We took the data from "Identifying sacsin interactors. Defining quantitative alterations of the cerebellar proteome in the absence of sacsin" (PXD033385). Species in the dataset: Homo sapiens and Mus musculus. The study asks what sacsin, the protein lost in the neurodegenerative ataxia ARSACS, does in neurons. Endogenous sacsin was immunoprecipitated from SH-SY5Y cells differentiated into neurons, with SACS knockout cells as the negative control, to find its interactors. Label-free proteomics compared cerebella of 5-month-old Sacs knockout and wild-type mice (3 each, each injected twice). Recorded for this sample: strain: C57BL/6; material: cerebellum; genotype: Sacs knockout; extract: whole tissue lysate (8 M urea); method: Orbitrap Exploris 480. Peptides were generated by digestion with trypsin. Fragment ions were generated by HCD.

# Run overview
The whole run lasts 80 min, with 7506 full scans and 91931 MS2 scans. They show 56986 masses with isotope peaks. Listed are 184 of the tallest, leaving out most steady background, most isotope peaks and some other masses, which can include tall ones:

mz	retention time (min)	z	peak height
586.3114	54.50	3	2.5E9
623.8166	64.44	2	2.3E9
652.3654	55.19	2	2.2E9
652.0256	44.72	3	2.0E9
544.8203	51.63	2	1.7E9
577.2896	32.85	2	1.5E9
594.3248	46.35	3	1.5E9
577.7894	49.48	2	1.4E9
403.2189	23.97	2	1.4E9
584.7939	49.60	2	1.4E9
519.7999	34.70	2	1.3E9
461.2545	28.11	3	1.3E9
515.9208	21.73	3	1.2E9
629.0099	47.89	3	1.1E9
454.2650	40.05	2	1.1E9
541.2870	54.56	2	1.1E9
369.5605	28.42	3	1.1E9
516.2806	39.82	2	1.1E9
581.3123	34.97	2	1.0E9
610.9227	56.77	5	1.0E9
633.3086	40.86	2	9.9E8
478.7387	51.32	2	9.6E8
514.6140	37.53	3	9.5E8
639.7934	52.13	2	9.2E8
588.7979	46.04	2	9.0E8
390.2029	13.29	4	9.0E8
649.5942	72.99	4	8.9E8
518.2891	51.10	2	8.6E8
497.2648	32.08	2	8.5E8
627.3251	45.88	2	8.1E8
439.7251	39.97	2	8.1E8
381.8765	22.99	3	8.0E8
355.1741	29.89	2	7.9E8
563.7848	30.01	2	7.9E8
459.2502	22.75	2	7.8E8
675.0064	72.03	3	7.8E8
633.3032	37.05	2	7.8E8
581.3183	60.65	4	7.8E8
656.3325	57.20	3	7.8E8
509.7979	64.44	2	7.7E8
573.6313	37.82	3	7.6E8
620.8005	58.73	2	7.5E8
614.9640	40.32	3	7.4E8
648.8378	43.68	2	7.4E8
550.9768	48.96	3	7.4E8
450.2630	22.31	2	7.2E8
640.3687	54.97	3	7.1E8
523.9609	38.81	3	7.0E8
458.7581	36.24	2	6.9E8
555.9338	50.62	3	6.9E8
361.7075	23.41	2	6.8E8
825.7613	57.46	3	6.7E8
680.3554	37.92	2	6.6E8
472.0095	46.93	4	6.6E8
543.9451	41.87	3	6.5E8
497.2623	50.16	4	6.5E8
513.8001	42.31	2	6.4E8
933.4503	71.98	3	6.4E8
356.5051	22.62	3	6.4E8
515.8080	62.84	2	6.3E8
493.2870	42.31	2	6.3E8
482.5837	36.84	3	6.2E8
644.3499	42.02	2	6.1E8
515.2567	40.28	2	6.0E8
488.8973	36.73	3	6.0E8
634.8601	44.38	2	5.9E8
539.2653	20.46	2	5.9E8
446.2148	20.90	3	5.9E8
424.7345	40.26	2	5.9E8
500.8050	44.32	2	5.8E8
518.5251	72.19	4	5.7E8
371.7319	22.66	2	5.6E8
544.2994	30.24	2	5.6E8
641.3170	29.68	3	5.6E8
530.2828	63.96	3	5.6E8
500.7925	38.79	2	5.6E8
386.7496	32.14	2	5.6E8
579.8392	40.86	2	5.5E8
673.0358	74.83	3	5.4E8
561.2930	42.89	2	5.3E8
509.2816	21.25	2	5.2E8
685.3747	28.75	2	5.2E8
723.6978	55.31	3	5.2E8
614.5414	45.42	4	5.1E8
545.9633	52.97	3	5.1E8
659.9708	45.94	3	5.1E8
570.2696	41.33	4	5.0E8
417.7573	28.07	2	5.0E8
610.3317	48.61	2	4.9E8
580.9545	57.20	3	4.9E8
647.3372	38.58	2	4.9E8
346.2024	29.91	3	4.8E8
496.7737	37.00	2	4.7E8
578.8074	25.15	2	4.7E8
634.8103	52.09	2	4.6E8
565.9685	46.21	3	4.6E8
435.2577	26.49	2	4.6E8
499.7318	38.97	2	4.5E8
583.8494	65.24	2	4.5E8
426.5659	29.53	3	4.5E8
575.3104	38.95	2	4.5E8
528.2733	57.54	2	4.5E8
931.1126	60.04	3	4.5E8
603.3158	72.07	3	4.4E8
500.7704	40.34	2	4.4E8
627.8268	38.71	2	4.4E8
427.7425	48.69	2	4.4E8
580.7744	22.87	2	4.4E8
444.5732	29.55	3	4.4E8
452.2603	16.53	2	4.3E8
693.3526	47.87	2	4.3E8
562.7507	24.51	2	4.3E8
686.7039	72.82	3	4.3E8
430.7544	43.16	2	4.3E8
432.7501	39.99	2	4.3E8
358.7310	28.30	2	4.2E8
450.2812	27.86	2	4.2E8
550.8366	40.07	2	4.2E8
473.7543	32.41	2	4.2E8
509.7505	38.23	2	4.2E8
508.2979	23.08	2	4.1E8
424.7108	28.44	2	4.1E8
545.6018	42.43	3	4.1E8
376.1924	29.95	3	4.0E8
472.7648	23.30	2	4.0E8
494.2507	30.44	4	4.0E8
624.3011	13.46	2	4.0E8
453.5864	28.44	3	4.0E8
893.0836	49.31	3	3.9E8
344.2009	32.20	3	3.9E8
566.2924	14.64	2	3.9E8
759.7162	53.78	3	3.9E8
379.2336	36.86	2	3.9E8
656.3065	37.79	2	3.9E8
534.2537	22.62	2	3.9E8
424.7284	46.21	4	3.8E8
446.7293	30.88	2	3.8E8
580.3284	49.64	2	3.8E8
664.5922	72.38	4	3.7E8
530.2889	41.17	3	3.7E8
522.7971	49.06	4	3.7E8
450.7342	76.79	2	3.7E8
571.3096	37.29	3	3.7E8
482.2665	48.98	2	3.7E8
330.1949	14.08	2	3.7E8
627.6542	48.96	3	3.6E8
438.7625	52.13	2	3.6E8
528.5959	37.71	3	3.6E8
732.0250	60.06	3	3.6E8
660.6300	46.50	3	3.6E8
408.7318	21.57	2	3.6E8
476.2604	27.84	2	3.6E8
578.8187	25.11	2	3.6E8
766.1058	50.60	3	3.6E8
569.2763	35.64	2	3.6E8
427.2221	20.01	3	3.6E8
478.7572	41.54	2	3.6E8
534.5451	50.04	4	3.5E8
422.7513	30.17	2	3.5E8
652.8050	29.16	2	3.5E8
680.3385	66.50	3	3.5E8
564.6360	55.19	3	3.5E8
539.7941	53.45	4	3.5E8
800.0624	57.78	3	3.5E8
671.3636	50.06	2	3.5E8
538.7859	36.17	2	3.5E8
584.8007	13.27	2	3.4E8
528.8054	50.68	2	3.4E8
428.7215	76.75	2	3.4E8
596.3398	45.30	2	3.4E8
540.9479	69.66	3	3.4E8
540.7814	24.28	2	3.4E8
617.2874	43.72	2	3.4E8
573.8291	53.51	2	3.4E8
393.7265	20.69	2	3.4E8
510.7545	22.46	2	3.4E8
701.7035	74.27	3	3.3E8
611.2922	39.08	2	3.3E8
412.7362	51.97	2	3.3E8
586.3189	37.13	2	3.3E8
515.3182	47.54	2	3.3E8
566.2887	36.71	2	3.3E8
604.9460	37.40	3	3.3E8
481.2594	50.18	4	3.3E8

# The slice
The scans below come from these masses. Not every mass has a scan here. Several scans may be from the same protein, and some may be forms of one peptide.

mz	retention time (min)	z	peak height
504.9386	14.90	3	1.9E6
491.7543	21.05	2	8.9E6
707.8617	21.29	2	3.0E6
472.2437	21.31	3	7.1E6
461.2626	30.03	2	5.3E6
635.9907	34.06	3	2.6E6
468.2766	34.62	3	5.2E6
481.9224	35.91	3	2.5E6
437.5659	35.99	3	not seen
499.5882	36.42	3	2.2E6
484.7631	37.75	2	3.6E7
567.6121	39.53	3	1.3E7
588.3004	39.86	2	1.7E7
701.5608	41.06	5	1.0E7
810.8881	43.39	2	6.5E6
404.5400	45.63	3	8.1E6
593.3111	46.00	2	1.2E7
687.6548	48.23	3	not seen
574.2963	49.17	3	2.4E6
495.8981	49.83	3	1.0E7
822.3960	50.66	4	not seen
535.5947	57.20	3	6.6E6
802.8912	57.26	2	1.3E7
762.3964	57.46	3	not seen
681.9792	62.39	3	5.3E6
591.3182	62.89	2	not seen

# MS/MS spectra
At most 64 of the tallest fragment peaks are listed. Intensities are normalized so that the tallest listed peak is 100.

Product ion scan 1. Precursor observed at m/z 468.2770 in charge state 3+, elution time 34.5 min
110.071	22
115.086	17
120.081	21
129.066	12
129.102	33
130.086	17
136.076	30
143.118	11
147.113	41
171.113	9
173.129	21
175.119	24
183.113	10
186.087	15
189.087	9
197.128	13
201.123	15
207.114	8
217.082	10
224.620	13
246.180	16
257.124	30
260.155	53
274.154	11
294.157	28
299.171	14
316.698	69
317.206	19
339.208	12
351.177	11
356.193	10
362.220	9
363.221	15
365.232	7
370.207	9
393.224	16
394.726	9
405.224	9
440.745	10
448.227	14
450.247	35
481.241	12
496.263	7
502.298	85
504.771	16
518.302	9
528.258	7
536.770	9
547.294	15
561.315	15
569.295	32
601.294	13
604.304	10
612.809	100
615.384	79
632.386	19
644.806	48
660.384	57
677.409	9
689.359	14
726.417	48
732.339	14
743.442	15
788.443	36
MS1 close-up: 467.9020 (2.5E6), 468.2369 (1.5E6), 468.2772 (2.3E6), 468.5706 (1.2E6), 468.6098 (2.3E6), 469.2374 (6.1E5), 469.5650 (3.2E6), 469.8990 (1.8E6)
Peaks accounted for: 147.113 = y1 +K, 246.180 = y2 +V, 502.298 = y5 +GQA, 615.384 = y6 +I, 743.442 = y7 +Q, 294.157 = b3 +VGH, 393.224 = b4 +V, 450.247 = b5 +G, 547.294 = b6 +P, 274.154 = b6^2+, 660.384 = b7 +L, 788.443 = b8 +Q, 394.726 = b8^2+, 130.086 = y1-NH3, 726.417 = y7-NH3, 129.102 = a2, 365.232 = a4, 632.386 = a7, 257.124 = int. GQA, 299.171 = int. QIG, 351.177 = int. GHVG, 356.193 = int. GQAV, 370.207 = int. IGQA, 110.071 = imm. H
Best candidate: VGHVGPLQIGQAVK (0.99)

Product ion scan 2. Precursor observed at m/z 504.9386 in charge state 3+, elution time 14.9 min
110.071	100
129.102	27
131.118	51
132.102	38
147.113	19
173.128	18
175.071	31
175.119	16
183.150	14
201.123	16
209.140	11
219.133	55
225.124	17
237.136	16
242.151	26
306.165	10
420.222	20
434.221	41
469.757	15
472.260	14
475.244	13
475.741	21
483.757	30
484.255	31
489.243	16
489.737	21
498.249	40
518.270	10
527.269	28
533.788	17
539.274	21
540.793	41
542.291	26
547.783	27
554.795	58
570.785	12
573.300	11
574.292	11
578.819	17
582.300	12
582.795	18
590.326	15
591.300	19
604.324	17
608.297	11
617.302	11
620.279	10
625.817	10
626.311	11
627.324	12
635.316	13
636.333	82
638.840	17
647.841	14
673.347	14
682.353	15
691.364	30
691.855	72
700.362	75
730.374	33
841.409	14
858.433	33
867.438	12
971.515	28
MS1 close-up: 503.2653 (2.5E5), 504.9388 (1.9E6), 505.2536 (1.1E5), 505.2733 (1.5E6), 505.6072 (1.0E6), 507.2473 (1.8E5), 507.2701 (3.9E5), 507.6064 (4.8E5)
Peaks accounted for: 132.102 = y1 +L, 219.133 = y2 +S, 306.165 = y3 +S, 542.291 = y5 +HV, 578.819 = y10^2+, 636.333 = y11^2+ +D, 700.362 = y12^2+ +Q, 242.151 = b2 +IQ, 971.515 = b8, 554.795 = b9^2+ +H, 604.324 = b10^2+ +V, 647.841 = b11^2+ +S, 201.123 = y2-H2O, 627.324 = y11-H2O^2+, 691.855 = y12-NH3^2+, 225.124 = b2-NH3, 638.840 = b11-H2O^2+, 682.353 = b12-H2O^2+, 175.071 = int. SS, 209.140 = int. HV-CO, 237.136 = int. HV, 110.071 = imm. H
Best candidate: IQDAHRLHHVSSL (0.99)

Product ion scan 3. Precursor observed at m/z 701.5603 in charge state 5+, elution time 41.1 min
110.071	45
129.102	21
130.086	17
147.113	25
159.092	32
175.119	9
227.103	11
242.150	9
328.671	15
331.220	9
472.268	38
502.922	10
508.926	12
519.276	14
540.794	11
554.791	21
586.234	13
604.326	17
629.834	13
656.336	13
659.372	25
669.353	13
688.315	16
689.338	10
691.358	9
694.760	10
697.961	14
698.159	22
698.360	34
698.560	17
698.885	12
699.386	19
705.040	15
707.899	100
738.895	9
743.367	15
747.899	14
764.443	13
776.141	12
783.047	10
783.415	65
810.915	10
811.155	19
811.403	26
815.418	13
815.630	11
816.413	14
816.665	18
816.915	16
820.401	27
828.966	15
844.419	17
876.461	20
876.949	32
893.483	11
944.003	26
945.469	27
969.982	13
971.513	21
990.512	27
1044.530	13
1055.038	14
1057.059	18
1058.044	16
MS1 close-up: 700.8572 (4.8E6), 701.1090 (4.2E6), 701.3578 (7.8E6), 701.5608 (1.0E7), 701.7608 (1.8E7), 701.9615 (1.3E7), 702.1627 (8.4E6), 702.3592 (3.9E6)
Against scan 2, the neutral mass is about 1990.97 Da heavier. Recurring here: scan 2's b2, b8, b9^2+ and b10^2+.
Peaks accounted for: 147.113 = y1 +K, 519.276 = y5, 656.336 = y6 +H, 328.671 = y6^2+, 743.367 = y7 +S, 844.419 = y8 +T, 945.469 = y9 +T, 1044.530 = y10 +V, 629.834 = y12^2+ +TL, 698.360 = y13^2+ +H, 508.926 = y14^3+ +E, 820.401 = y15^2+ +D, 876.949 = y16^2+ +L, 969.982 = y17^2+ +W, 242.150 = b2 +IQ, 971.513 = b8, 554.791 = b9^2+ +H, 604.326 = b10^2+ +V, 691.358 = b12^2+ +SS, 747.899 = b13^2+ +L, 783.415 = b14^2+ +A, 876.461 = b15^2+ +W, 990.512 = b17^2+ +LD, 1055.038 = b18^2+ +E, 129.102 = y1-H2O, 130.086 = y1-NH3, 811.403 = y15-H2O^2+, 738.895 = b13-H2O^2+, 697.961 = p-H2O^5+, 698.159 = p-NH3^5+, 110.071 = imm. H, 159.092 = imm. W
Best candidate: IQDAHRLHHVSSLAWLDEHTLVTTSHDASVK (0.99)

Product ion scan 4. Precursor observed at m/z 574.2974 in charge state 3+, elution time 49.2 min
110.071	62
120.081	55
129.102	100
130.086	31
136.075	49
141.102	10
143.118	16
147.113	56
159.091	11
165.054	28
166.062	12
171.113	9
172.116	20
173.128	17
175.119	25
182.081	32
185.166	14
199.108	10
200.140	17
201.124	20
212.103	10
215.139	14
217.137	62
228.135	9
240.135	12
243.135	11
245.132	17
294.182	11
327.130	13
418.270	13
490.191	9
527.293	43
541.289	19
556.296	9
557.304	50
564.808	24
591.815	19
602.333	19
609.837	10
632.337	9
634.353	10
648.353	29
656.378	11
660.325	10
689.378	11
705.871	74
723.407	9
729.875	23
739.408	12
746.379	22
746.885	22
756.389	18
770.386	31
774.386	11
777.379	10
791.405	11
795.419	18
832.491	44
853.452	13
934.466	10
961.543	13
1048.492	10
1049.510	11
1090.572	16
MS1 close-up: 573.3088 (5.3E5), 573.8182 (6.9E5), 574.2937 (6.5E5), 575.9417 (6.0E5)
Peaks accounted for: 147.113 = y1 +K, 418.270 = y4 +TGL, 832.491 = y8, 961.543 = y9 +E, 1090.572 = y10 +E, 609.837 = y11^2+ +K, 795.419 = y14^2+ +LEE, 245.132 = b2 +ML, 129.102 = y1-H2O, 130.086 = y1-NH3, 201.124 = y4-NH3^2+, 729.875 = y13-H2O^2+, 217.137 = a2, 120.081 = imm. F
Best candidate: MLEEKEEPGFLTGLK (0.99)

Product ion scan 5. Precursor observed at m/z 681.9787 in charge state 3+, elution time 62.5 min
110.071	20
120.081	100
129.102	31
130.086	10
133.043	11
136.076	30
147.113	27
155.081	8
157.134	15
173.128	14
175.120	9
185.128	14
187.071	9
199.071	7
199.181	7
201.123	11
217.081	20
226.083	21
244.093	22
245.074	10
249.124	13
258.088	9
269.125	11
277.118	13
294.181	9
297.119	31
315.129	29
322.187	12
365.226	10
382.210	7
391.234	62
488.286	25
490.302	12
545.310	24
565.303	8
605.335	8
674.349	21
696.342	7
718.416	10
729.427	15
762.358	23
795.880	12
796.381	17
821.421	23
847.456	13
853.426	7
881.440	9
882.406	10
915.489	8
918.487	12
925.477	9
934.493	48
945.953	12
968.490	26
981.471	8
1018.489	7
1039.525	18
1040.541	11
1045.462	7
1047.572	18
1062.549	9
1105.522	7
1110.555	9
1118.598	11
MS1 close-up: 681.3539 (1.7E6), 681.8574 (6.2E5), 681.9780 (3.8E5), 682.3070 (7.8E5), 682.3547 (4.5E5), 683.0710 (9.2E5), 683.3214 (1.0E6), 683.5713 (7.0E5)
Peaks accounted for: 147.113 = y1 +K, 294.181 = y2 +F, 391.234 = y3 +P, 488.286 = y4 +P, 545.310 = y5 +G, 674.349 = y6 +E, 821.421 = y7 +F, 968.490 = y8 +F, 1039.525 = y9 +A, 1110.555 = y10 +A, 185.128 = b2 +LA, 129.102 = y1-H2O, 130.086 = y1-NH3, 157.134 = a2, 120.081 = imm. F, 133.043 = imm. C(cam)
Best candidate: LATGSDDNC(cam)AAFFEGPPFK (0.90)
Probably co-isolated: ENALSELDVPFK (2+, m/z 681.35): 244.093 = b2, 315.129 = b3, 490.302 = y4, 718.416 = y6, 847.456 = y7, 934.493 = y8, 1047.572 = y9

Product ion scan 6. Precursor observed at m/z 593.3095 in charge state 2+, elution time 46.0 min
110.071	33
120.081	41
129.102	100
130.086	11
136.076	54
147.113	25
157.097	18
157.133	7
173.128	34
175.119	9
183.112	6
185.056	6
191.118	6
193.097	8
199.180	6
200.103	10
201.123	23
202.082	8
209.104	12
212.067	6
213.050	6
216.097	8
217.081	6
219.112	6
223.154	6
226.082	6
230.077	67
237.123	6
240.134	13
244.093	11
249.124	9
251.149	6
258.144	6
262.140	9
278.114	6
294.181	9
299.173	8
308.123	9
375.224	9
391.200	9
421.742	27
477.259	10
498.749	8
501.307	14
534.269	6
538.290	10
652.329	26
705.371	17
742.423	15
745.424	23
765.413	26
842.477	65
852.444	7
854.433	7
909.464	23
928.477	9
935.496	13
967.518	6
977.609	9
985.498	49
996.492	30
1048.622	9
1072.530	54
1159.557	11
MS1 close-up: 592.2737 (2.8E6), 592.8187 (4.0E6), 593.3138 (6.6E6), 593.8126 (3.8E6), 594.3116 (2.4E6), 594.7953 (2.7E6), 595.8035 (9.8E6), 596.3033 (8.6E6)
Peaks accounted for: 147.113 = y1 +K, 262.140 = y2 +D, 375.224 = y3 +L, 538.290 = y4 +Y, 652.329 = y5 +N, 765.413 = y6 +I, 928.477 = y7 +Y, 985.498 = y8 +G, 1072.530 = y9 +S, 201.123 = b2 +LS, 258.144 = b3 +G, 129.102 = y1-H2O, 130.086 = y1-NH3, 183.112 = b2-H2O, 240.134 = b3-H2O, 173.128 = a2, 308.123 = int. SGY, 391.200 = int. YIN, 136.076 = imm. Y
Best candidate: LSGYINYLDK (0.99)

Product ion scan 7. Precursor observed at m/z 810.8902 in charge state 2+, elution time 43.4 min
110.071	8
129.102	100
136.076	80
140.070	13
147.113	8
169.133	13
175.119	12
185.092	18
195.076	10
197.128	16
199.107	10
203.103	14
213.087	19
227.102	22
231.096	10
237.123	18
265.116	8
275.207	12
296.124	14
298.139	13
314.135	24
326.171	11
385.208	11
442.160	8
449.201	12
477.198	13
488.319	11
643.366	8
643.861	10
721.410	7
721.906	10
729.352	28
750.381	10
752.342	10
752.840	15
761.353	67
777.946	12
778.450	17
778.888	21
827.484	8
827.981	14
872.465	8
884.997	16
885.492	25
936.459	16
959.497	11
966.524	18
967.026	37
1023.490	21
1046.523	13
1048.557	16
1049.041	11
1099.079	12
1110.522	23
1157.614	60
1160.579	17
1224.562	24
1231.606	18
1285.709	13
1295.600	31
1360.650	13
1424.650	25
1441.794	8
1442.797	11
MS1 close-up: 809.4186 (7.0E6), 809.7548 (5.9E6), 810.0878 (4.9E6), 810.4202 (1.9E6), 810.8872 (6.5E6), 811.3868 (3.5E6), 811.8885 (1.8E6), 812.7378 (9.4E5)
Peaks accounted for: 175.119 = y1 +R, 488.319 = y4 +TVI, 750.381 = y6 +M(ox)D, 936.459 = y7 +W, 1023.490 = y8 +S, 1110.522 = y9 +S, 1224.562 = y10 +N, 1295.600 = y11 +A, 1424.650 = y12 +E, 761.353 = y13^2+ +P, 197.128 = b2 +VP, 326.171 = b3 +E, 872.465 = y7-CH4SO, 959.497 = y8-CH4SO, 1046.523 = y9-CH4SO, 1231.606 = y11-CH4SO, 1360.650 = y12-CH4SO, 729.352 = y13-CH4SO^2+, 752.342 = y13-H2O^2+, 752.840 = y13-NH3^2+, 169.133 = a2, 778.888 = p-CH4SO^2+, 298.139 = int. PEA
Best candidate: VPEANSSWM(ox)DTVIR (0.99)

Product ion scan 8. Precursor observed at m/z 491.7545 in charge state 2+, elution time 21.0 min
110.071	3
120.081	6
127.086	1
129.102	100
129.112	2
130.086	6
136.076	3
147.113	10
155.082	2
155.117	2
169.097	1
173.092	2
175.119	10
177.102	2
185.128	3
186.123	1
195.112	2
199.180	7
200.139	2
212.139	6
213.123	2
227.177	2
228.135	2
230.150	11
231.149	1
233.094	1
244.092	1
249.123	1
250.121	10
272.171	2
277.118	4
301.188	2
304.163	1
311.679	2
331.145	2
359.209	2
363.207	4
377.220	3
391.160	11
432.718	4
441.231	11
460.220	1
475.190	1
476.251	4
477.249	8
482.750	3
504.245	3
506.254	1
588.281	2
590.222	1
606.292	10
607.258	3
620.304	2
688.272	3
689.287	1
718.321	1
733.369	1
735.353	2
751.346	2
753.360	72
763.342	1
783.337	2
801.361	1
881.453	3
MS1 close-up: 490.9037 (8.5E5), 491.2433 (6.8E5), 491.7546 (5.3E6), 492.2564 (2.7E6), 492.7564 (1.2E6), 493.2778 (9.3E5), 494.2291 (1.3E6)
Peaks accounted for: 147.113 = y1 +K, 606.292 = y5, 753.360 = y6 +F, 881.453 = y7 +K, 441.231 = y7^2+, 230.150 = b2 +TK, 377.220 = b3 +F, 129.102 = y1-H2O, 130.086 = y1-NH3, 588.281 = y5-H2O, 735.353 = y6-H2O, 432.718 = y7-NH3^2+, 212.139 = b2-H2O, 213.123 = b2-NH3, 359.209 = b3-H2O, 482.750 = p-H2O^2+, 120.081 = imm. F
Best candidate: TKFVDNMK (0.55) or KTFVDNMK (0.20)
Two adjacent residues could be the other way round.

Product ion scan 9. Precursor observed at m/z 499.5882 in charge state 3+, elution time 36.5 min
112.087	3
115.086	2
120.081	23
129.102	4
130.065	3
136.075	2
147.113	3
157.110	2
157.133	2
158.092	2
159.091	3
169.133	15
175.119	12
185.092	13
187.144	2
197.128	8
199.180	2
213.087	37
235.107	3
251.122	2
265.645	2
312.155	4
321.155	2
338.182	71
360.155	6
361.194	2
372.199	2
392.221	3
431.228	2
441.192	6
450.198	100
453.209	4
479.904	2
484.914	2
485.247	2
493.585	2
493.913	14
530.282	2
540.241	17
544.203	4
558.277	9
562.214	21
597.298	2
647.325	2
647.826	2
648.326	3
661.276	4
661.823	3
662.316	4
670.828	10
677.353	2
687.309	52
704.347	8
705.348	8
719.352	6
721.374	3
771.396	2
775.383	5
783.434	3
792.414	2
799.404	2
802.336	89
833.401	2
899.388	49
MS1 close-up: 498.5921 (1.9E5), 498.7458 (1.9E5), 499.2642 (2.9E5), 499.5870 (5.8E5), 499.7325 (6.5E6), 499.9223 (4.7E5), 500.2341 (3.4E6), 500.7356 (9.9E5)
Peaks accounted for: 175.119 = y1 +R, 721.374 = y6, 361.194 = y6^2+, 792.414 = y7 +A, 670.828 = y12^2+, 372.199 = b4, 558.277 = b5 +W, 705.348 = b6 +F, 833.401 = b8 +AG, 597.298 = b11^2+ +FGR, 661.823 = b12^2+ +E, 157.110 = y1-H2O, 158.092 = y1-NH3, 647.325 = y5-NH3, 704.347 = y6-NH3, 775.383 = y7-NH3, 662.316 = y12-NH3^2+, 530.282 = a5, 677.353 = a6, 493.585 = p-H2O^3+, 493.913 = p-NH3^3+, 112.087 = imm. R-NH3, 120.081 = imm. F, 159.091 = imm. W
Best candidate: RGGTWFAGFGRER (0.99)
Probably co-isolated: VPDFSDYR (2+, m/z 499.73): 197.128 = b2, 312.155 = b3, 338.182 = y2, 453.209 = y3, 540.241 = y4, 687.309 = y5, 802.336 = y6, 899.388 = y7

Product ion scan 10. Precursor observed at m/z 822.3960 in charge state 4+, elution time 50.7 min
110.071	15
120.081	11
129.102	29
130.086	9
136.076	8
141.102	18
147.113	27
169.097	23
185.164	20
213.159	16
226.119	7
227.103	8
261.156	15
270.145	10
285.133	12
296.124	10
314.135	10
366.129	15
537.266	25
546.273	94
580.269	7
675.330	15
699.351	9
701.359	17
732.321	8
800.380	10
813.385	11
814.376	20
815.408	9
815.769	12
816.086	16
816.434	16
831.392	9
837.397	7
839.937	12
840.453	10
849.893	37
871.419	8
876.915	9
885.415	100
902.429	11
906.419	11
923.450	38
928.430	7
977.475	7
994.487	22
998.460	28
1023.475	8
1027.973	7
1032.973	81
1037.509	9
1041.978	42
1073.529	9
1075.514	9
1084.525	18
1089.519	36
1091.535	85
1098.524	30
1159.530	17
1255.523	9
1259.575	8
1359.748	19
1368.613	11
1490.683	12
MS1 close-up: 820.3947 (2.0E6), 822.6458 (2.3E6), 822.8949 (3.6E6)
Peaks accounted for: 147.113 = y1 +K, 261.156 = y2 +N, 675.330 = y6, 923.450 = y8 +TF, 994.487 = y9 +A, 1091.535 = y10 +P, 546.273 = y10^2+, 701.359 = b7, 902.429 = b9 +SN, 1159.530 = b11 +QE, 580.269 = b11^2+, 1490.683 = b14 +PYA, 814.376 = b15^2+ +H, 849.893 = b16^2+ +A, 885.415 = b17^2+ +A, 998.460 = b19^2+ +PE, 1041.978 = b20^2+ +S, 1098.524 = b21^2+ +I, 871.419 = b25^3+, 129.102 = y1-H2O, 130.086 = y1-NH3, 906.419 = y8-NH3, 1073.529 = y10-H2O, 537.266 = y10-H2O^2+, 1032.973 = b20-H2O^2+, 1089.519 = b21-H2O^2+, 141.102 = int. AP-CO, 169.097 = int. AP, 227.103 = int. EP, 270.145 = int. PAT, 296.124 = int. PES-H2O, 314.135 = int. PES, 110.071 = imm. H, 120.081 = imm. F, 136.076 = imm. Y
Best candidate: GRTASIDSNQEPYAHAAPESIPATFEDAVNK (0.99)

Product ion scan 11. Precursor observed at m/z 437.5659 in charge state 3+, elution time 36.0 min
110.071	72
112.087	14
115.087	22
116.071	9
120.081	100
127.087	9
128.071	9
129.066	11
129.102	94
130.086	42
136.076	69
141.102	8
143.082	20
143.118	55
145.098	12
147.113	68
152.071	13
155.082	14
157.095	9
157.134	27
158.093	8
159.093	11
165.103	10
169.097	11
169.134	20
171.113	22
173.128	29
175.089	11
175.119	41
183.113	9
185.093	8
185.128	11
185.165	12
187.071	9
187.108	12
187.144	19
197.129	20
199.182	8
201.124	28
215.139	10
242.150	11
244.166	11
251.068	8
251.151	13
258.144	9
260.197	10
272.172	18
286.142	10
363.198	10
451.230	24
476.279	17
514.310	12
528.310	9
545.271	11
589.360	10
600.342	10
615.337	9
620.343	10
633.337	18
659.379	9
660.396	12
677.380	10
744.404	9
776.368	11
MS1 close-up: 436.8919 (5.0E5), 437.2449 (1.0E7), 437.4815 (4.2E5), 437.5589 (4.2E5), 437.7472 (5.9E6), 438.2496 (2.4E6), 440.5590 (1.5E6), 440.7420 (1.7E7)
Peaks accounted for: -
Best candidate: no reliable match

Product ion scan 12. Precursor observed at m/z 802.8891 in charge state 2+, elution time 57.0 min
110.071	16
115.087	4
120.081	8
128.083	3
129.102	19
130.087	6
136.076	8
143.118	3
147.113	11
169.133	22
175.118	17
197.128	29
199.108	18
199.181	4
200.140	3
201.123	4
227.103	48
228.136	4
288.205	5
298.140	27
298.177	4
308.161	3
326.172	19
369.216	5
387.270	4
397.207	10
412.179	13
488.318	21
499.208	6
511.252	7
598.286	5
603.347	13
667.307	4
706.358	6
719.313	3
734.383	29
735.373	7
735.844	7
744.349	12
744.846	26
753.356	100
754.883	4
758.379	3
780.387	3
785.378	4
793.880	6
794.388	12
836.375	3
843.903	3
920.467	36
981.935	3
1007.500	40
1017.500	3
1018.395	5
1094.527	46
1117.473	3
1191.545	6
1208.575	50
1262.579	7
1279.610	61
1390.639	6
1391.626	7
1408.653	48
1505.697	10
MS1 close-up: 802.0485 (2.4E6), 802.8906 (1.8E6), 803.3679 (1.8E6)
Relative to scan 7, this peptide measures about 16.00 Da lighter. The peaks in common include that scan's b2, b3, y1 and y4. Moved by the same mass: that scan's y6 to 734.383, y7 to 920.467, y8 to 1007.500, y9 to 1094.527, y10 to 1208.575.
Peaks accounted for: 175.118 = y1 +R, 288.205 = y2 +I, 387.270 = y3 +V, 488.318 = y4 +T, 603.347 = y5 +D, 734.383 = y6 +M, 920.467 = y7 +W, 1007.500 = y8 +S, 1094.527 = y9 +S, 1208.575 = y10 +N, 1279.610 = y11 +A, 1408.653 = y12 +E, 1505.697 = y13 +P, 753.356 = y13^2+, 197.128 = b2 +VP, 326.172 = b3 +E, 397.207 = b4 +A, 511.252 = b5 +N, 598.286 = b6 +S, 1117.473 = b10, 1191.545 = y10-NH3, 1262.579 = y11-NH3, 1390.639 = y12-H2O, 1391.626 = y12-NH3, 744.349 = y13-H2O^2+, 744.846 = y13-NH3^2+, 308.161 = b3-H2O, 667.307 = b7-H2O, 169.133 = a2, 298.177 = a3, 369.216 = a4, 793.880 = p-H2O^2+, 794.388 = p-NH3^2+, 199.108 = int. PE-CO, 201.123 = int. TV, 227.103 = int. PE, 298.140 = int. PEA
Best candidate: VPEANSSWMDTVIR (0.99)

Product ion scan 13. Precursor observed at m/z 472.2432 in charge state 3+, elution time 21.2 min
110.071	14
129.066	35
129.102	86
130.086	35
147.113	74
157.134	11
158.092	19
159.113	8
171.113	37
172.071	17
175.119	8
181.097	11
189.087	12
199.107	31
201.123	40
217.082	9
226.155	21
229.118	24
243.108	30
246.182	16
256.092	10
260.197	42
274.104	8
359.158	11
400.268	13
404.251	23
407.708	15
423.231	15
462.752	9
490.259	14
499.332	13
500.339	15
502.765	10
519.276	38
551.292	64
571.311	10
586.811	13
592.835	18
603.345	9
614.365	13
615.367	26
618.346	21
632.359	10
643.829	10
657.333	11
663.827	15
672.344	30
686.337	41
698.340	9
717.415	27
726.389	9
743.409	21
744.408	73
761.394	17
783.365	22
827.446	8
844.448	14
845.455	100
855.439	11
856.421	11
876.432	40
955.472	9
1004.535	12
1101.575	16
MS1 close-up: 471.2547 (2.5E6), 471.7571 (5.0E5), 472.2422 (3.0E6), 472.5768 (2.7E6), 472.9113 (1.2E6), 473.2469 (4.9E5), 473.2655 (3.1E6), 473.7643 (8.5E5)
Peaks accounted for: 147.113 = y1 +K, 246.182 = y2 +V, 159.113 = y3^2+ +A, 404.251 = y4 +S, 519.276 = y5 +D, 632.359 = y6 +I, 761.394 = y7 +E, 876.432 = y8 +D, 1004.535 = y9 +K, 502.765 = y9^2+, 1101.575 = y10 +P, 551.292 = y10^2+, 586.811 = y11^2+ +A, 643.829 = y12^2+ +N, 672.344 = y13^2+ +G, 129.066 = b2 +AG, 243.108 = b3 +N, 783.365 = b8, 129.102 = y1-H2O, 130.086 = y1-NH3, 663.827 = y13-NH3^2+, 256.092 = int. DSA-H2O, 274.104 = int. DSA, 698.340 = int. PKDEID
Best candidate: AGNAPKDEIDSAVK (0.99)

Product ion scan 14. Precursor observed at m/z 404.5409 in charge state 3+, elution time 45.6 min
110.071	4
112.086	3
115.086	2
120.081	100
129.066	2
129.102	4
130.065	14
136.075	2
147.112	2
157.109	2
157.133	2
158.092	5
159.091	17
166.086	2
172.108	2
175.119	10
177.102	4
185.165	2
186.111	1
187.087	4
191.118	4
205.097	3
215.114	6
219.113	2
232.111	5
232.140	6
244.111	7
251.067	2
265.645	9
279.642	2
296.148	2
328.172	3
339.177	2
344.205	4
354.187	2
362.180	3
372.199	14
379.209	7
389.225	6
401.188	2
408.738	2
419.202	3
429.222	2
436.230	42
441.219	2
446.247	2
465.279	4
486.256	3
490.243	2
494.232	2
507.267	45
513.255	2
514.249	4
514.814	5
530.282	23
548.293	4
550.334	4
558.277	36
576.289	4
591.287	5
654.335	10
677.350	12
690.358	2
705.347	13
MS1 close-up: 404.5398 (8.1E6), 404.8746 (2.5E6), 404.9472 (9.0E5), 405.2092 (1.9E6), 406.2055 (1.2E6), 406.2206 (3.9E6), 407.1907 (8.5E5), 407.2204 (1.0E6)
Compared with scan 9, the neutral mass is about 285.14 Da lighter. Shared peaks include that scan's b4, b5, b6 and y1. Shifted by that mass: scan 9's y6 to 436.230 (y4 here), y7 to 507.267 (y5 here).
Peaks accounted for: 175.119 = y1 +R, 232.140 = y2 +G, 379.209 = y3 +F, 436.230 = y4 +G, 507.267 = y5 +A, 654.335 = y6 +F, 372.199 = b4, 558.277 = b5 +W, 279.642 = b5^2+, 705.347 = b6 +F, 157.109 = y1-H2O, 158.092 = y1-NH3, 215.114 = y2-NH3, 362.180 = y3-NH3, 419.202 = y4-NH3, 490.243 = y5-NH3, 354.187 = b4-H2O, 344.205 = a4, 530.282 = a5, 677.350 = a6, 129.066 = int. AG, 177.102 = int. GF-CO, 191.118 = int. FA-CO, 205.097 = int. GF, 219.113 = int. FA, 112.086 = imm. R-NH3, 120.081 = imm. F, 159.091 = imm. W
Best candidate: RGGTWFAGFGR (0.99)

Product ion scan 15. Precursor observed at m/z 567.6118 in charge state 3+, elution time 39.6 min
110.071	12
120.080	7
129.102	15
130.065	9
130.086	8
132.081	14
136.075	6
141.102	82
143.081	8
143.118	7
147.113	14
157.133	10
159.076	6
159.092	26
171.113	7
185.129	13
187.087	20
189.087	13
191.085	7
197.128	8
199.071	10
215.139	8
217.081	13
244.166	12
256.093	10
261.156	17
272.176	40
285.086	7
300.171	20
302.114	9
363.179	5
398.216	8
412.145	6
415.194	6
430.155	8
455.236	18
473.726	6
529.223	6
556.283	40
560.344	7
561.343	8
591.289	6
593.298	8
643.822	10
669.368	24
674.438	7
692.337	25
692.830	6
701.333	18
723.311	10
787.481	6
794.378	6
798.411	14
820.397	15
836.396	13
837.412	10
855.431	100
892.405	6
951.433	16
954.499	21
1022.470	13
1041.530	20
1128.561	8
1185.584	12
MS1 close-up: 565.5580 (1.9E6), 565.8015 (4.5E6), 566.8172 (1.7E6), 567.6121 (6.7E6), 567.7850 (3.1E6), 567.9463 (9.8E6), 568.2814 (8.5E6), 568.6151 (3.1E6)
Peaks accounted for: 147.113 = y1 +K, 261.156 = y2 +N, 398.216 = y3 +H, 455.236 = y4 +G, 556.283 = y5 +T, 669.368 = y6 +I, 798.411 = y7 +E, 855.431 = y8 +G, 954.499 = y9 +V, 1041.530 = y10 +S, 1128.561 = y11 +S, 1185.584 = y12 +G, 593.298 = y12^2+, 643.822 = y13^2+ +T, 701.333 = y14^2+ +D, 794.378 = y15^2+ +W, 300.171 = b2 +LW, 415.194 = b3 +D, 129.102 = y1-H2O, 130.086 = y1-NH3, 272.176 = a2, 159.076 = int. TG, 189.087 = int. DT-CO, 197.128 = int. IT-H2O, 199.071 = int. DT-H2O, 215.139 = int. IT, 217.081 = int. DT, 302.114 = int. WD, 110.071 = imm. H, 159.092 = imm. W
Best candidate: LWDTGSSVGEITGHNK (0.99)

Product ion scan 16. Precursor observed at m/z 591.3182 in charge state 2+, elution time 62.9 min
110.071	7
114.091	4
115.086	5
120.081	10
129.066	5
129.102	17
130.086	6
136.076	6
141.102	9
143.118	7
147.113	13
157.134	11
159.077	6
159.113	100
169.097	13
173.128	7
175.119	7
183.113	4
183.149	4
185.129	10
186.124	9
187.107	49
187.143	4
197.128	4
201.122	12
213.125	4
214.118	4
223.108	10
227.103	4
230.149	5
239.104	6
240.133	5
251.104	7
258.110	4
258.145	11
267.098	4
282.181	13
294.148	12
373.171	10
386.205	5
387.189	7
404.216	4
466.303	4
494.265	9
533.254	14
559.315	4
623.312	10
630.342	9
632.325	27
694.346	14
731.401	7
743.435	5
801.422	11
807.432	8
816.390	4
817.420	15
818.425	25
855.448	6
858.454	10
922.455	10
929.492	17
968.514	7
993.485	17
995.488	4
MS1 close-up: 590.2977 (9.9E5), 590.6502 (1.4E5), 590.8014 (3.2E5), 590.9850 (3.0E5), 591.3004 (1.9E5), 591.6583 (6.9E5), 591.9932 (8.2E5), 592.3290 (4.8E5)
Peaks accounted for: -
Best candidate: unidentified

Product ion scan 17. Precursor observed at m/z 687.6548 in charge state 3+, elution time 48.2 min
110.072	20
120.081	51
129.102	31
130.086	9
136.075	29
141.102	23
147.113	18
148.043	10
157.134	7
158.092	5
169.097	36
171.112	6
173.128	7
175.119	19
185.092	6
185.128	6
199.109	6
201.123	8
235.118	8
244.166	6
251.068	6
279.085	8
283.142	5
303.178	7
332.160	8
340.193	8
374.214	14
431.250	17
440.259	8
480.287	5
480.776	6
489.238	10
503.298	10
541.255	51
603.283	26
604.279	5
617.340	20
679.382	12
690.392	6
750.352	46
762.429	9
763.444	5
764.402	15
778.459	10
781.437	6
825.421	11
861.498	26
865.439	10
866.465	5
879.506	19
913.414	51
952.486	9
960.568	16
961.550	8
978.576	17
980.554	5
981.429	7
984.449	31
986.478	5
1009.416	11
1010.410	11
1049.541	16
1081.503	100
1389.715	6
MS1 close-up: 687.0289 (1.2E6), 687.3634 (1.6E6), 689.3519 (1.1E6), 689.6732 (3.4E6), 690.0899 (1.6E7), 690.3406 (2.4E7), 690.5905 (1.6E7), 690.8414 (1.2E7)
Peaks accounted for: 175.119 = y1 +R, 303.178 = y2 +Q, 503.298 = y4 +SL, 617.340 = y5 +N, 764.402 = y6 +F, 952.486 = y8 +ST, 1049.541 = y9 +P, 1010.410 = b8, 158.092 = y1-NH3, 110.072 = imm. H, 120.081 = imm. F
Best candidate: C(cam)M(ox)EPHPEIPSTFNSLQR isolated at M+2 (0.65) or C(cam)MEPH(ox)PEIPSTFNSLQR isolated at M+2 (0.10) or C(cam)MEP(ox)HPEIPSTFNSLQR isolated at M+2 (0.10) or C(cam)MEPHP(ox)EIPSTFNSLQR isolated at M+2 (0.10)
Localization is not certain.

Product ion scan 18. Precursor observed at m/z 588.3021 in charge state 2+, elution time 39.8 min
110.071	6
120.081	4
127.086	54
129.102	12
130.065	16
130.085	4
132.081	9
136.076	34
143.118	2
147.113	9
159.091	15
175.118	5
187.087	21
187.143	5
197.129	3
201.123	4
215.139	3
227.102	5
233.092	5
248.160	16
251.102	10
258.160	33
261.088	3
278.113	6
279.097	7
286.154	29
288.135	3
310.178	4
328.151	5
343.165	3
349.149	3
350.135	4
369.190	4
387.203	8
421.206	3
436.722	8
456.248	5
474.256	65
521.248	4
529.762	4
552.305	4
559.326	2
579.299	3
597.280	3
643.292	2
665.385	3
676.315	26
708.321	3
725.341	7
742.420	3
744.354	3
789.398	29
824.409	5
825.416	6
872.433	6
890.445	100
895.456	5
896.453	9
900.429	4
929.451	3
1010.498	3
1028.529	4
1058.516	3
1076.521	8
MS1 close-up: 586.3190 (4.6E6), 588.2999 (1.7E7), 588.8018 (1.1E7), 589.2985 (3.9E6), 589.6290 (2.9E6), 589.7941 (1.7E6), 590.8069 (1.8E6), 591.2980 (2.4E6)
Peaks accounted for: 147.113 = y1 +K, 248.160 = y2 +T, 474.256 = y4 +PE, 676.315 = y6 +SD, 789.398 = y7 +L, 890.445 = y8 +T, 1076.521 = y9 +W, 286.154 = b2 +VW, 387.203 = b3 +T, 129.102 = y1-H2O, 130.085 = y1-NH3, 456.248 = y4-H2O, 872.433 = y8-H2O, 436.722 = y8-H2O^2+, 1058.516 = y9-H2O, 529.762 = y9-H2O^2+, 369.190 = b3-H2O, 258.160 = a2, 579.299 = p-H2O^2+, 187.143 = int. TL-CO, 197.129 = int. TL-H2O, 201.123 = int. LS, 215.139 = int. TL, 227.102 = int. PE, 288.135 = int. WT, 328.151 = int. PET, 159.091 = imm. W
Best candidate: VWTLSDPETK (0.99)

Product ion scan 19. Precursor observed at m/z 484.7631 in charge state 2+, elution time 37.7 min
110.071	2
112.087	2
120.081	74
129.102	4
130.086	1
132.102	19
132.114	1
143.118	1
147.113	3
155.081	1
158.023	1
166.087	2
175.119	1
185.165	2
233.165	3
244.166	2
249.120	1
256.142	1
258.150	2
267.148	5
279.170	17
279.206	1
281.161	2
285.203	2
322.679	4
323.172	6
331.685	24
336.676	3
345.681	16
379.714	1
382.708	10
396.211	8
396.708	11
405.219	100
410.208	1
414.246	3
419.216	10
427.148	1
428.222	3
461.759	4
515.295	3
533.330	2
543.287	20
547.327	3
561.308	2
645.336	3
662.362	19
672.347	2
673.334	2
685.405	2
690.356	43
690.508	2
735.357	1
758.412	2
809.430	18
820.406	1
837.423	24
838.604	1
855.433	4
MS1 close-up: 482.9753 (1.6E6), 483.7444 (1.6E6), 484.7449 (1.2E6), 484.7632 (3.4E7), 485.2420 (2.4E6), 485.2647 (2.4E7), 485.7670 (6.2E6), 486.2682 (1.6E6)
Peaks accounted for: 132.102 = y1 +I, 279.170 = y2 +F, 285.203 = b2 +RK, 414.246 = b3 +E, 543.287 = b4 +E, 690.356 = b5 +F, 345.681 = b5^2+, 837.423 = b6 +F, 419.216 = b6^2+, 672.347 = b5-H2O, 673.334 = b5-NH3, 336.676 = b5-H2O^2+, 410.208 = b6-H2O^2+, 515.295 = a4, 662.362 = a5, 809.430 = a6, 112.087 = imm. R-NH3, 120.081 = imm. F
Best candidate: RKEEFFI (0.99)

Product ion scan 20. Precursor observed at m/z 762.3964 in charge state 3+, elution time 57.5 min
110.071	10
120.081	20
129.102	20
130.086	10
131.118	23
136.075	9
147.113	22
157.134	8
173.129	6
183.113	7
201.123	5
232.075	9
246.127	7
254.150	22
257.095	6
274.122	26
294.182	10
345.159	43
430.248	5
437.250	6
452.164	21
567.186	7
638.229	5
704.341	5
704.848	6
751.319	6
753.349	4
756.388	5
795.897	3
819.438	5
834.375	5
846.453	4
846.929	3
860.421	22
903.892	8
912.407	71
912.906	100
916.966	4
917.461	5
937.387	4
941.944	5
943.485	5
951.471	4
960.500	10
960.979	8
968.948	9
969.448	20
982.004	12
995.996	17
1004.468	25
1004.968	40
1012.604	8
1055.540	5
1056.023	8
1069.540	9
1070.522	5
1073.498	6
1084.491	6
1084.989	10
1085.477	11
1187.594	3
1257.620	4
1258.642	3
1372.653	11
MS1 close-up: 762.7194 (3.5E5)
Peaks accounted for: 147.113 = y1 +K, 294.182 = y2 +F, 183.113 = y3^2+ +A, 795.897 = b15^2+, 860.421 = b16^2+ +E, 916.966 = b17^2+ +I, 995.996 = b19^2+ +SA, 1069.540 = b20^2+ +F, 129.102 = y1-H2O, 130.086 = y1-NH3, 982.004 = y19-H2O^2+, 951.471 = b18-H2O^2+, 756.388 = p-NH3^3+, 120.081 = imm. F, 917.461 = b17^2+ 13C
Best candidate: FRVAGINAC(cam)GRGPFSEISAFK isolated at M+1 (0.85)

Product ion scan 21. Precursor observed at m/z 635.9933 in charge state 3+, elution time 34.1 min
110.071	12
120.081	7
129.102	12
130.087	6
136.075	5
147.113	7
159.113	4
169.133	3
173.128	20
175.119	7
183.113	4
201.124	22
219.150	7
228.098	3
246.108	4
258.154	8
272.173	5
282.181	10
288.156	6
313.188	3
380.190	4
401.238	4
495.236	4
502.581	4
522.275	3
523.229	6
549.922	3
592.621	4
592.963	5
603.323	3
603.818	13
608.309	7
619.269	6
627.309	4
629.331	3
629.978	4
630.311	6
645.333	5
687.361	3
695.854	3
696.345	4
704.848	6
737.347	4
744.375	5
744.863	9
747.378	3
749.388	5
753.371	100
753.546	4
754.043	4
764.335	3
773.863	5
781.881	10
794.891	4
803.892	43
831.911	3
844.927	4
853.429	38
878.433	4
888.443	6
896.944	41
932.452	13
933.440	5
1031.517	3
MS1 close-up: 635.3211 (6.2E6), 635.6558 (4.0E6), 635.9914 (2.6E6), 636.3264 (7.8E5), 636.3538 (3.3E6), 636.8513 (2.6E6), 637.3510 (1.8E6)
Peaks accounted for: 175.119 = y1 +R, 272.173 = y2 +P, 522.275 = y4 +SY, 749.388 = y6 +LN, 878.433 = y7 +E, 603.818 = y10^2+ +RTA, 704.848 = y12^2+ +SD, 753.371 = y13^2+ +P, 803.892 = y14^2+ +T, 853.429 = y15^2+ +V, 896.944 = y16^2+ +S, 201.124 = b2 +LS, 401.238 = b4 +VT, 932.452 = y8-NH3, 744.375 = y13-H2O^2+, 744.863 = y13-NH3^2+, 794.891 = y14-H2O^2+, 844.927 = y15-NH3^2+, 888.443 = y16-NH3^2+, 183.113 = b2-H2O, 282.181 = b3-H2O, 173.128 = a2, 630.311 = p-NH3^3+, 258.154 = int. RT, 288.156 = int. SVT, 136.075 = imm. Y
Best candidate: LSVTPSDRTAELNSYPR (0.99)

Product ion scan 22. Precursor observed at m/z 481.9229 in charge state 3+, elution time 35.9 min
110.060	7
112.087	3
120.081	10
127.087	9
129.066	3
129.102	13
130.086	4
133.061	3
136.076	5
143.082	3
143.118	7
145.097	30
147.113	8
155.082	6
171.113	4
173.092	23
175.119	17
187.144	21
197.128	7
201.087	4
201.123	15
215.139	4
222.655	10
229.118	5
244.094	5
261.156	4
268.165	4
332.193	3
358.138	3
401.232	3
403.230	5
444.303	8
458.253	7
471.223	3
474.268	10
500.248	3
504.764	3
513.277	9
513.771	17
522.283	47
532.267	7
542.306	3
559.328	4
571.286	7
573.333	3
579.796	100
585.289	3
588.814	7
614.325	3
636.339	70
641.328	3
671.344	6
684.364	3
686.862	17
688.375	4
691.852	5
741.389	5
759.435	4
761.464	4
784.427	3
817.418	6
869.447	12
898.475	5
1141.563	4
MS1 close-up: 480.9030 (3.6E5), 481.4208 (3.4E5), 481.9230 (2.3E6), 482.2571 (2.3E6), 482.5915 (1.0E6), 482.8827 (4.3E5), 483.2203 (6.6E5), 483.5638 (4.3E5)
Peaks accounted for: 175.119 = y1 +R, 444.303 = y3 +LR, 222.655 = y3^2+, 559.328 = y4 +D, 688.375 = y5 +E, 401.232 = y6^2+ +L, 458.253 = y7^2+ +N, 522.283 = y8^2+ +Q, 579.796 = y9^2+ +D, 636.339 = y10^2+ +I, 686.862 = y11^2+ +T, 173.092 = b2 +AT, 542.306 = y4-NH3, 671.344 = y5-NH3, 784.427 = y6-NH3, 898.475 = y7-NH3, 513.277 = y8-H2O^2+, 513.771 = y8-NH3^2+, 1141.563 = y9-NH3, 571.286 = y9-NH3^2+, 155.082 = b2-H2O, 268.165 = b3-H2O, 145.097 = a2, 187.144 = int. TI-CO, 197.128 = int. TI-H2O, 215.139 = int. TI, 244.094 = int. DQ, 358.138 = int. DQN, 471.223 = int. IDQN, 112.087 = imm. R-NH3
Best candidate: ATIDQNLEDLRR (0.99)
Probably co-isolated: DLDRIAGQVAAANK (3+, m/z 481.26): 147.113 = y1, 229.118 = b2, 261.156 = y2, 332.193 = y3, 403.230 = y4, 474.268 = y5, 500.248 = b4, 573.333 = y6, 684.364 = b6, 741.389 = b7, 869.447 = b8

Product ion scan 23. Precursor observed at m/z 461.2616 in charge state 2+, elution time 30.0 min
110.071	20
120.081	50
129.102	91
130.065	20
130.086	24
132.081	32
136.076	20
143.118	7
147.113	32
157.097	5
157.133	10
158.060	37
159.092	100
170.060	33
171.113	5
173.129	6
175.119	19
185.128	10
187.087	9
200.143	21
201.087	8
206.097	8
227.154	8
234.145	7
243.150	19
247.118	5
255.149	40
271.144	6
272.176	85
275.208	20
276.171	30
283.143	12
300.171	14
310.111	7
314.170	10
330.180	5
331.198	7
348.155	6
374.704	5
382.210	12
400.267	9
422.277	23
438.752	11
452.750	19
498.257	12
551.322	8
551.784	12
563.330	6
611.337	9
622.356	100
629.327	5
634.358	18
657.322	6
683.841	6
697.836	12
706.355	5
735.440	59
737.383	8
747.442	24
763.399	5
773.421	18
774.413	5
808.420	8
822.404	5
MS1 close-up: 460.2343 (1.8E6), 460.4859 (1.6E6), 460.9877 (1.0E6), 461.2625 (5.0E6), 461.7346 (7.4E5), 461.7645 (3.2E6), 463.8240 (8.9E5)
Peaks accounted for: 147.113 = y1 +K, 275.208 = y2 +K, 422.277 = y3 +F, 551.322 = y4 +E, 622.356 = y5 +A, 735.440 = y6 +L, 300.171 = b2 +WL, 129.102 = y1-H2O, 130.086 = y1-NH3, 272.176 = a2, 452.750 = p-NH3^2+, 157.133 = int. LA-CO, 185.128 = int. LA, 201.087 = int. AE, 276.171 = int. FK, 314.170 = int. LAE, 348.155 = int. AEF, 120.081 = imm. F, 159.092 = imm. W
Best candidate: WLAEFKK (0.99)

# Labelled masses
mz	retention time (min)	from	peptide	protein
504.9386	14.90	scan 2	IQDAHRLHHVSSL	Wdr1
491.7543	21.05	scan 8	TKFVDNMK (uncertain)	-
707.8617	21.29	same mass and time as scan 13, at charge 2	AGNAPKDEIDSAVK	Wars1
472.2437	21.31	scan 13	AGNAPKDEIDSAVK	Wars1
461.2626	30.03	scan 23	WLAEFKK	Dlat
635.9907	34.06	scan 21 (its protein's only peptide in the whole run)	LSVTPSDRTAELNSYPR	Ksr1 (rests on one peptide)
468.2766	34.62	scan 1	VGHVGPLQIGQAVK	Trim32
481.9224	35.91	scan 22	ATIDQNLEDLRR	Apoa4
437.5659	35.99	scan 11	unlabelled	-
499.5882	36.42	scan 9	RGGTWFAGFGRER	Ndufv1
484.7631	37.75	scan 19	RKEEFFI	Cadm4
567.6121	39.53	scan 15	LWDTGSSVGEITGHNK	Wdr1
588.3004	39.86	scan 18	VWTLSDPETK	Wdr1
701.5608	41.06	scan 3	IQDAHRLHHVSSLAWLDEHTLVTTSHDASVK	Wdr1
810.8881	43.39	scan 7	VPEANSSWM(ox)DTVIR	Dlat
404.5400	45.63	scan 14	RGGTWFAGFGR	Ndufv1
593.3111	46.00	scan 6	LSGYINYLDK	Wdr1
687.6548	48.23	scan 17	C(cam)M(ox)EPHPEIPSTFNSLQR isolated at M+2 (site uncertain)	Adprs
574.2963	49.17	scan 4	MLEEKEEPGFLTGLK	Hectd4
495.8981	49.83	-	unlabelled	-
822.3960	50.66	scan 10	GRTASIDSNQEPYAHAAPESIPATFEDAVNK	Me2
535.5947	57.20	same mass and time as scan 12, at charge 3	VPEANSSWMDTVIR	Dlat
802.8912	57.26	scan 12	VPEANSSWMDTVIR	Dlat
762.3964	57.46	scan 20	FRVAGINAC(cam)GRGPFSEISAFK isolated at M+1	Hcfc1
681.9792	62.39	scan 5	LATGSDDNC(cam)AAFFEGPPFK	Wdr1
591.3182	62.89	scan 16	unlabelled	-

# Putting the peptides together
- Scans 2, 3, 5, 6, 15 and 18: 6 peptides of WD repeat-containing protein 1 (Wdr1, O88342). These scans cover residues 132-147, 162-180, 297-306, 558-567 and 570-600 of its 606 residues.
- Scans 7, 12 and 23: 2 peptides of Dihydrolipoyllysine-residue acetyltransferase component of pyruvate dehydrogenase complex, mitochondrial (Dlat, Q8BMF4). These scans cover residues 486-499 and 626-632 of its 642 residues.
- Scans 9 and 14: 2 peptides of NADH dehydrogenase [ubiquinone] flavoprotein 1, mitochondrial (Ndufv1, Q91YT0). These scans cover residues 257-269 of its 464 residues.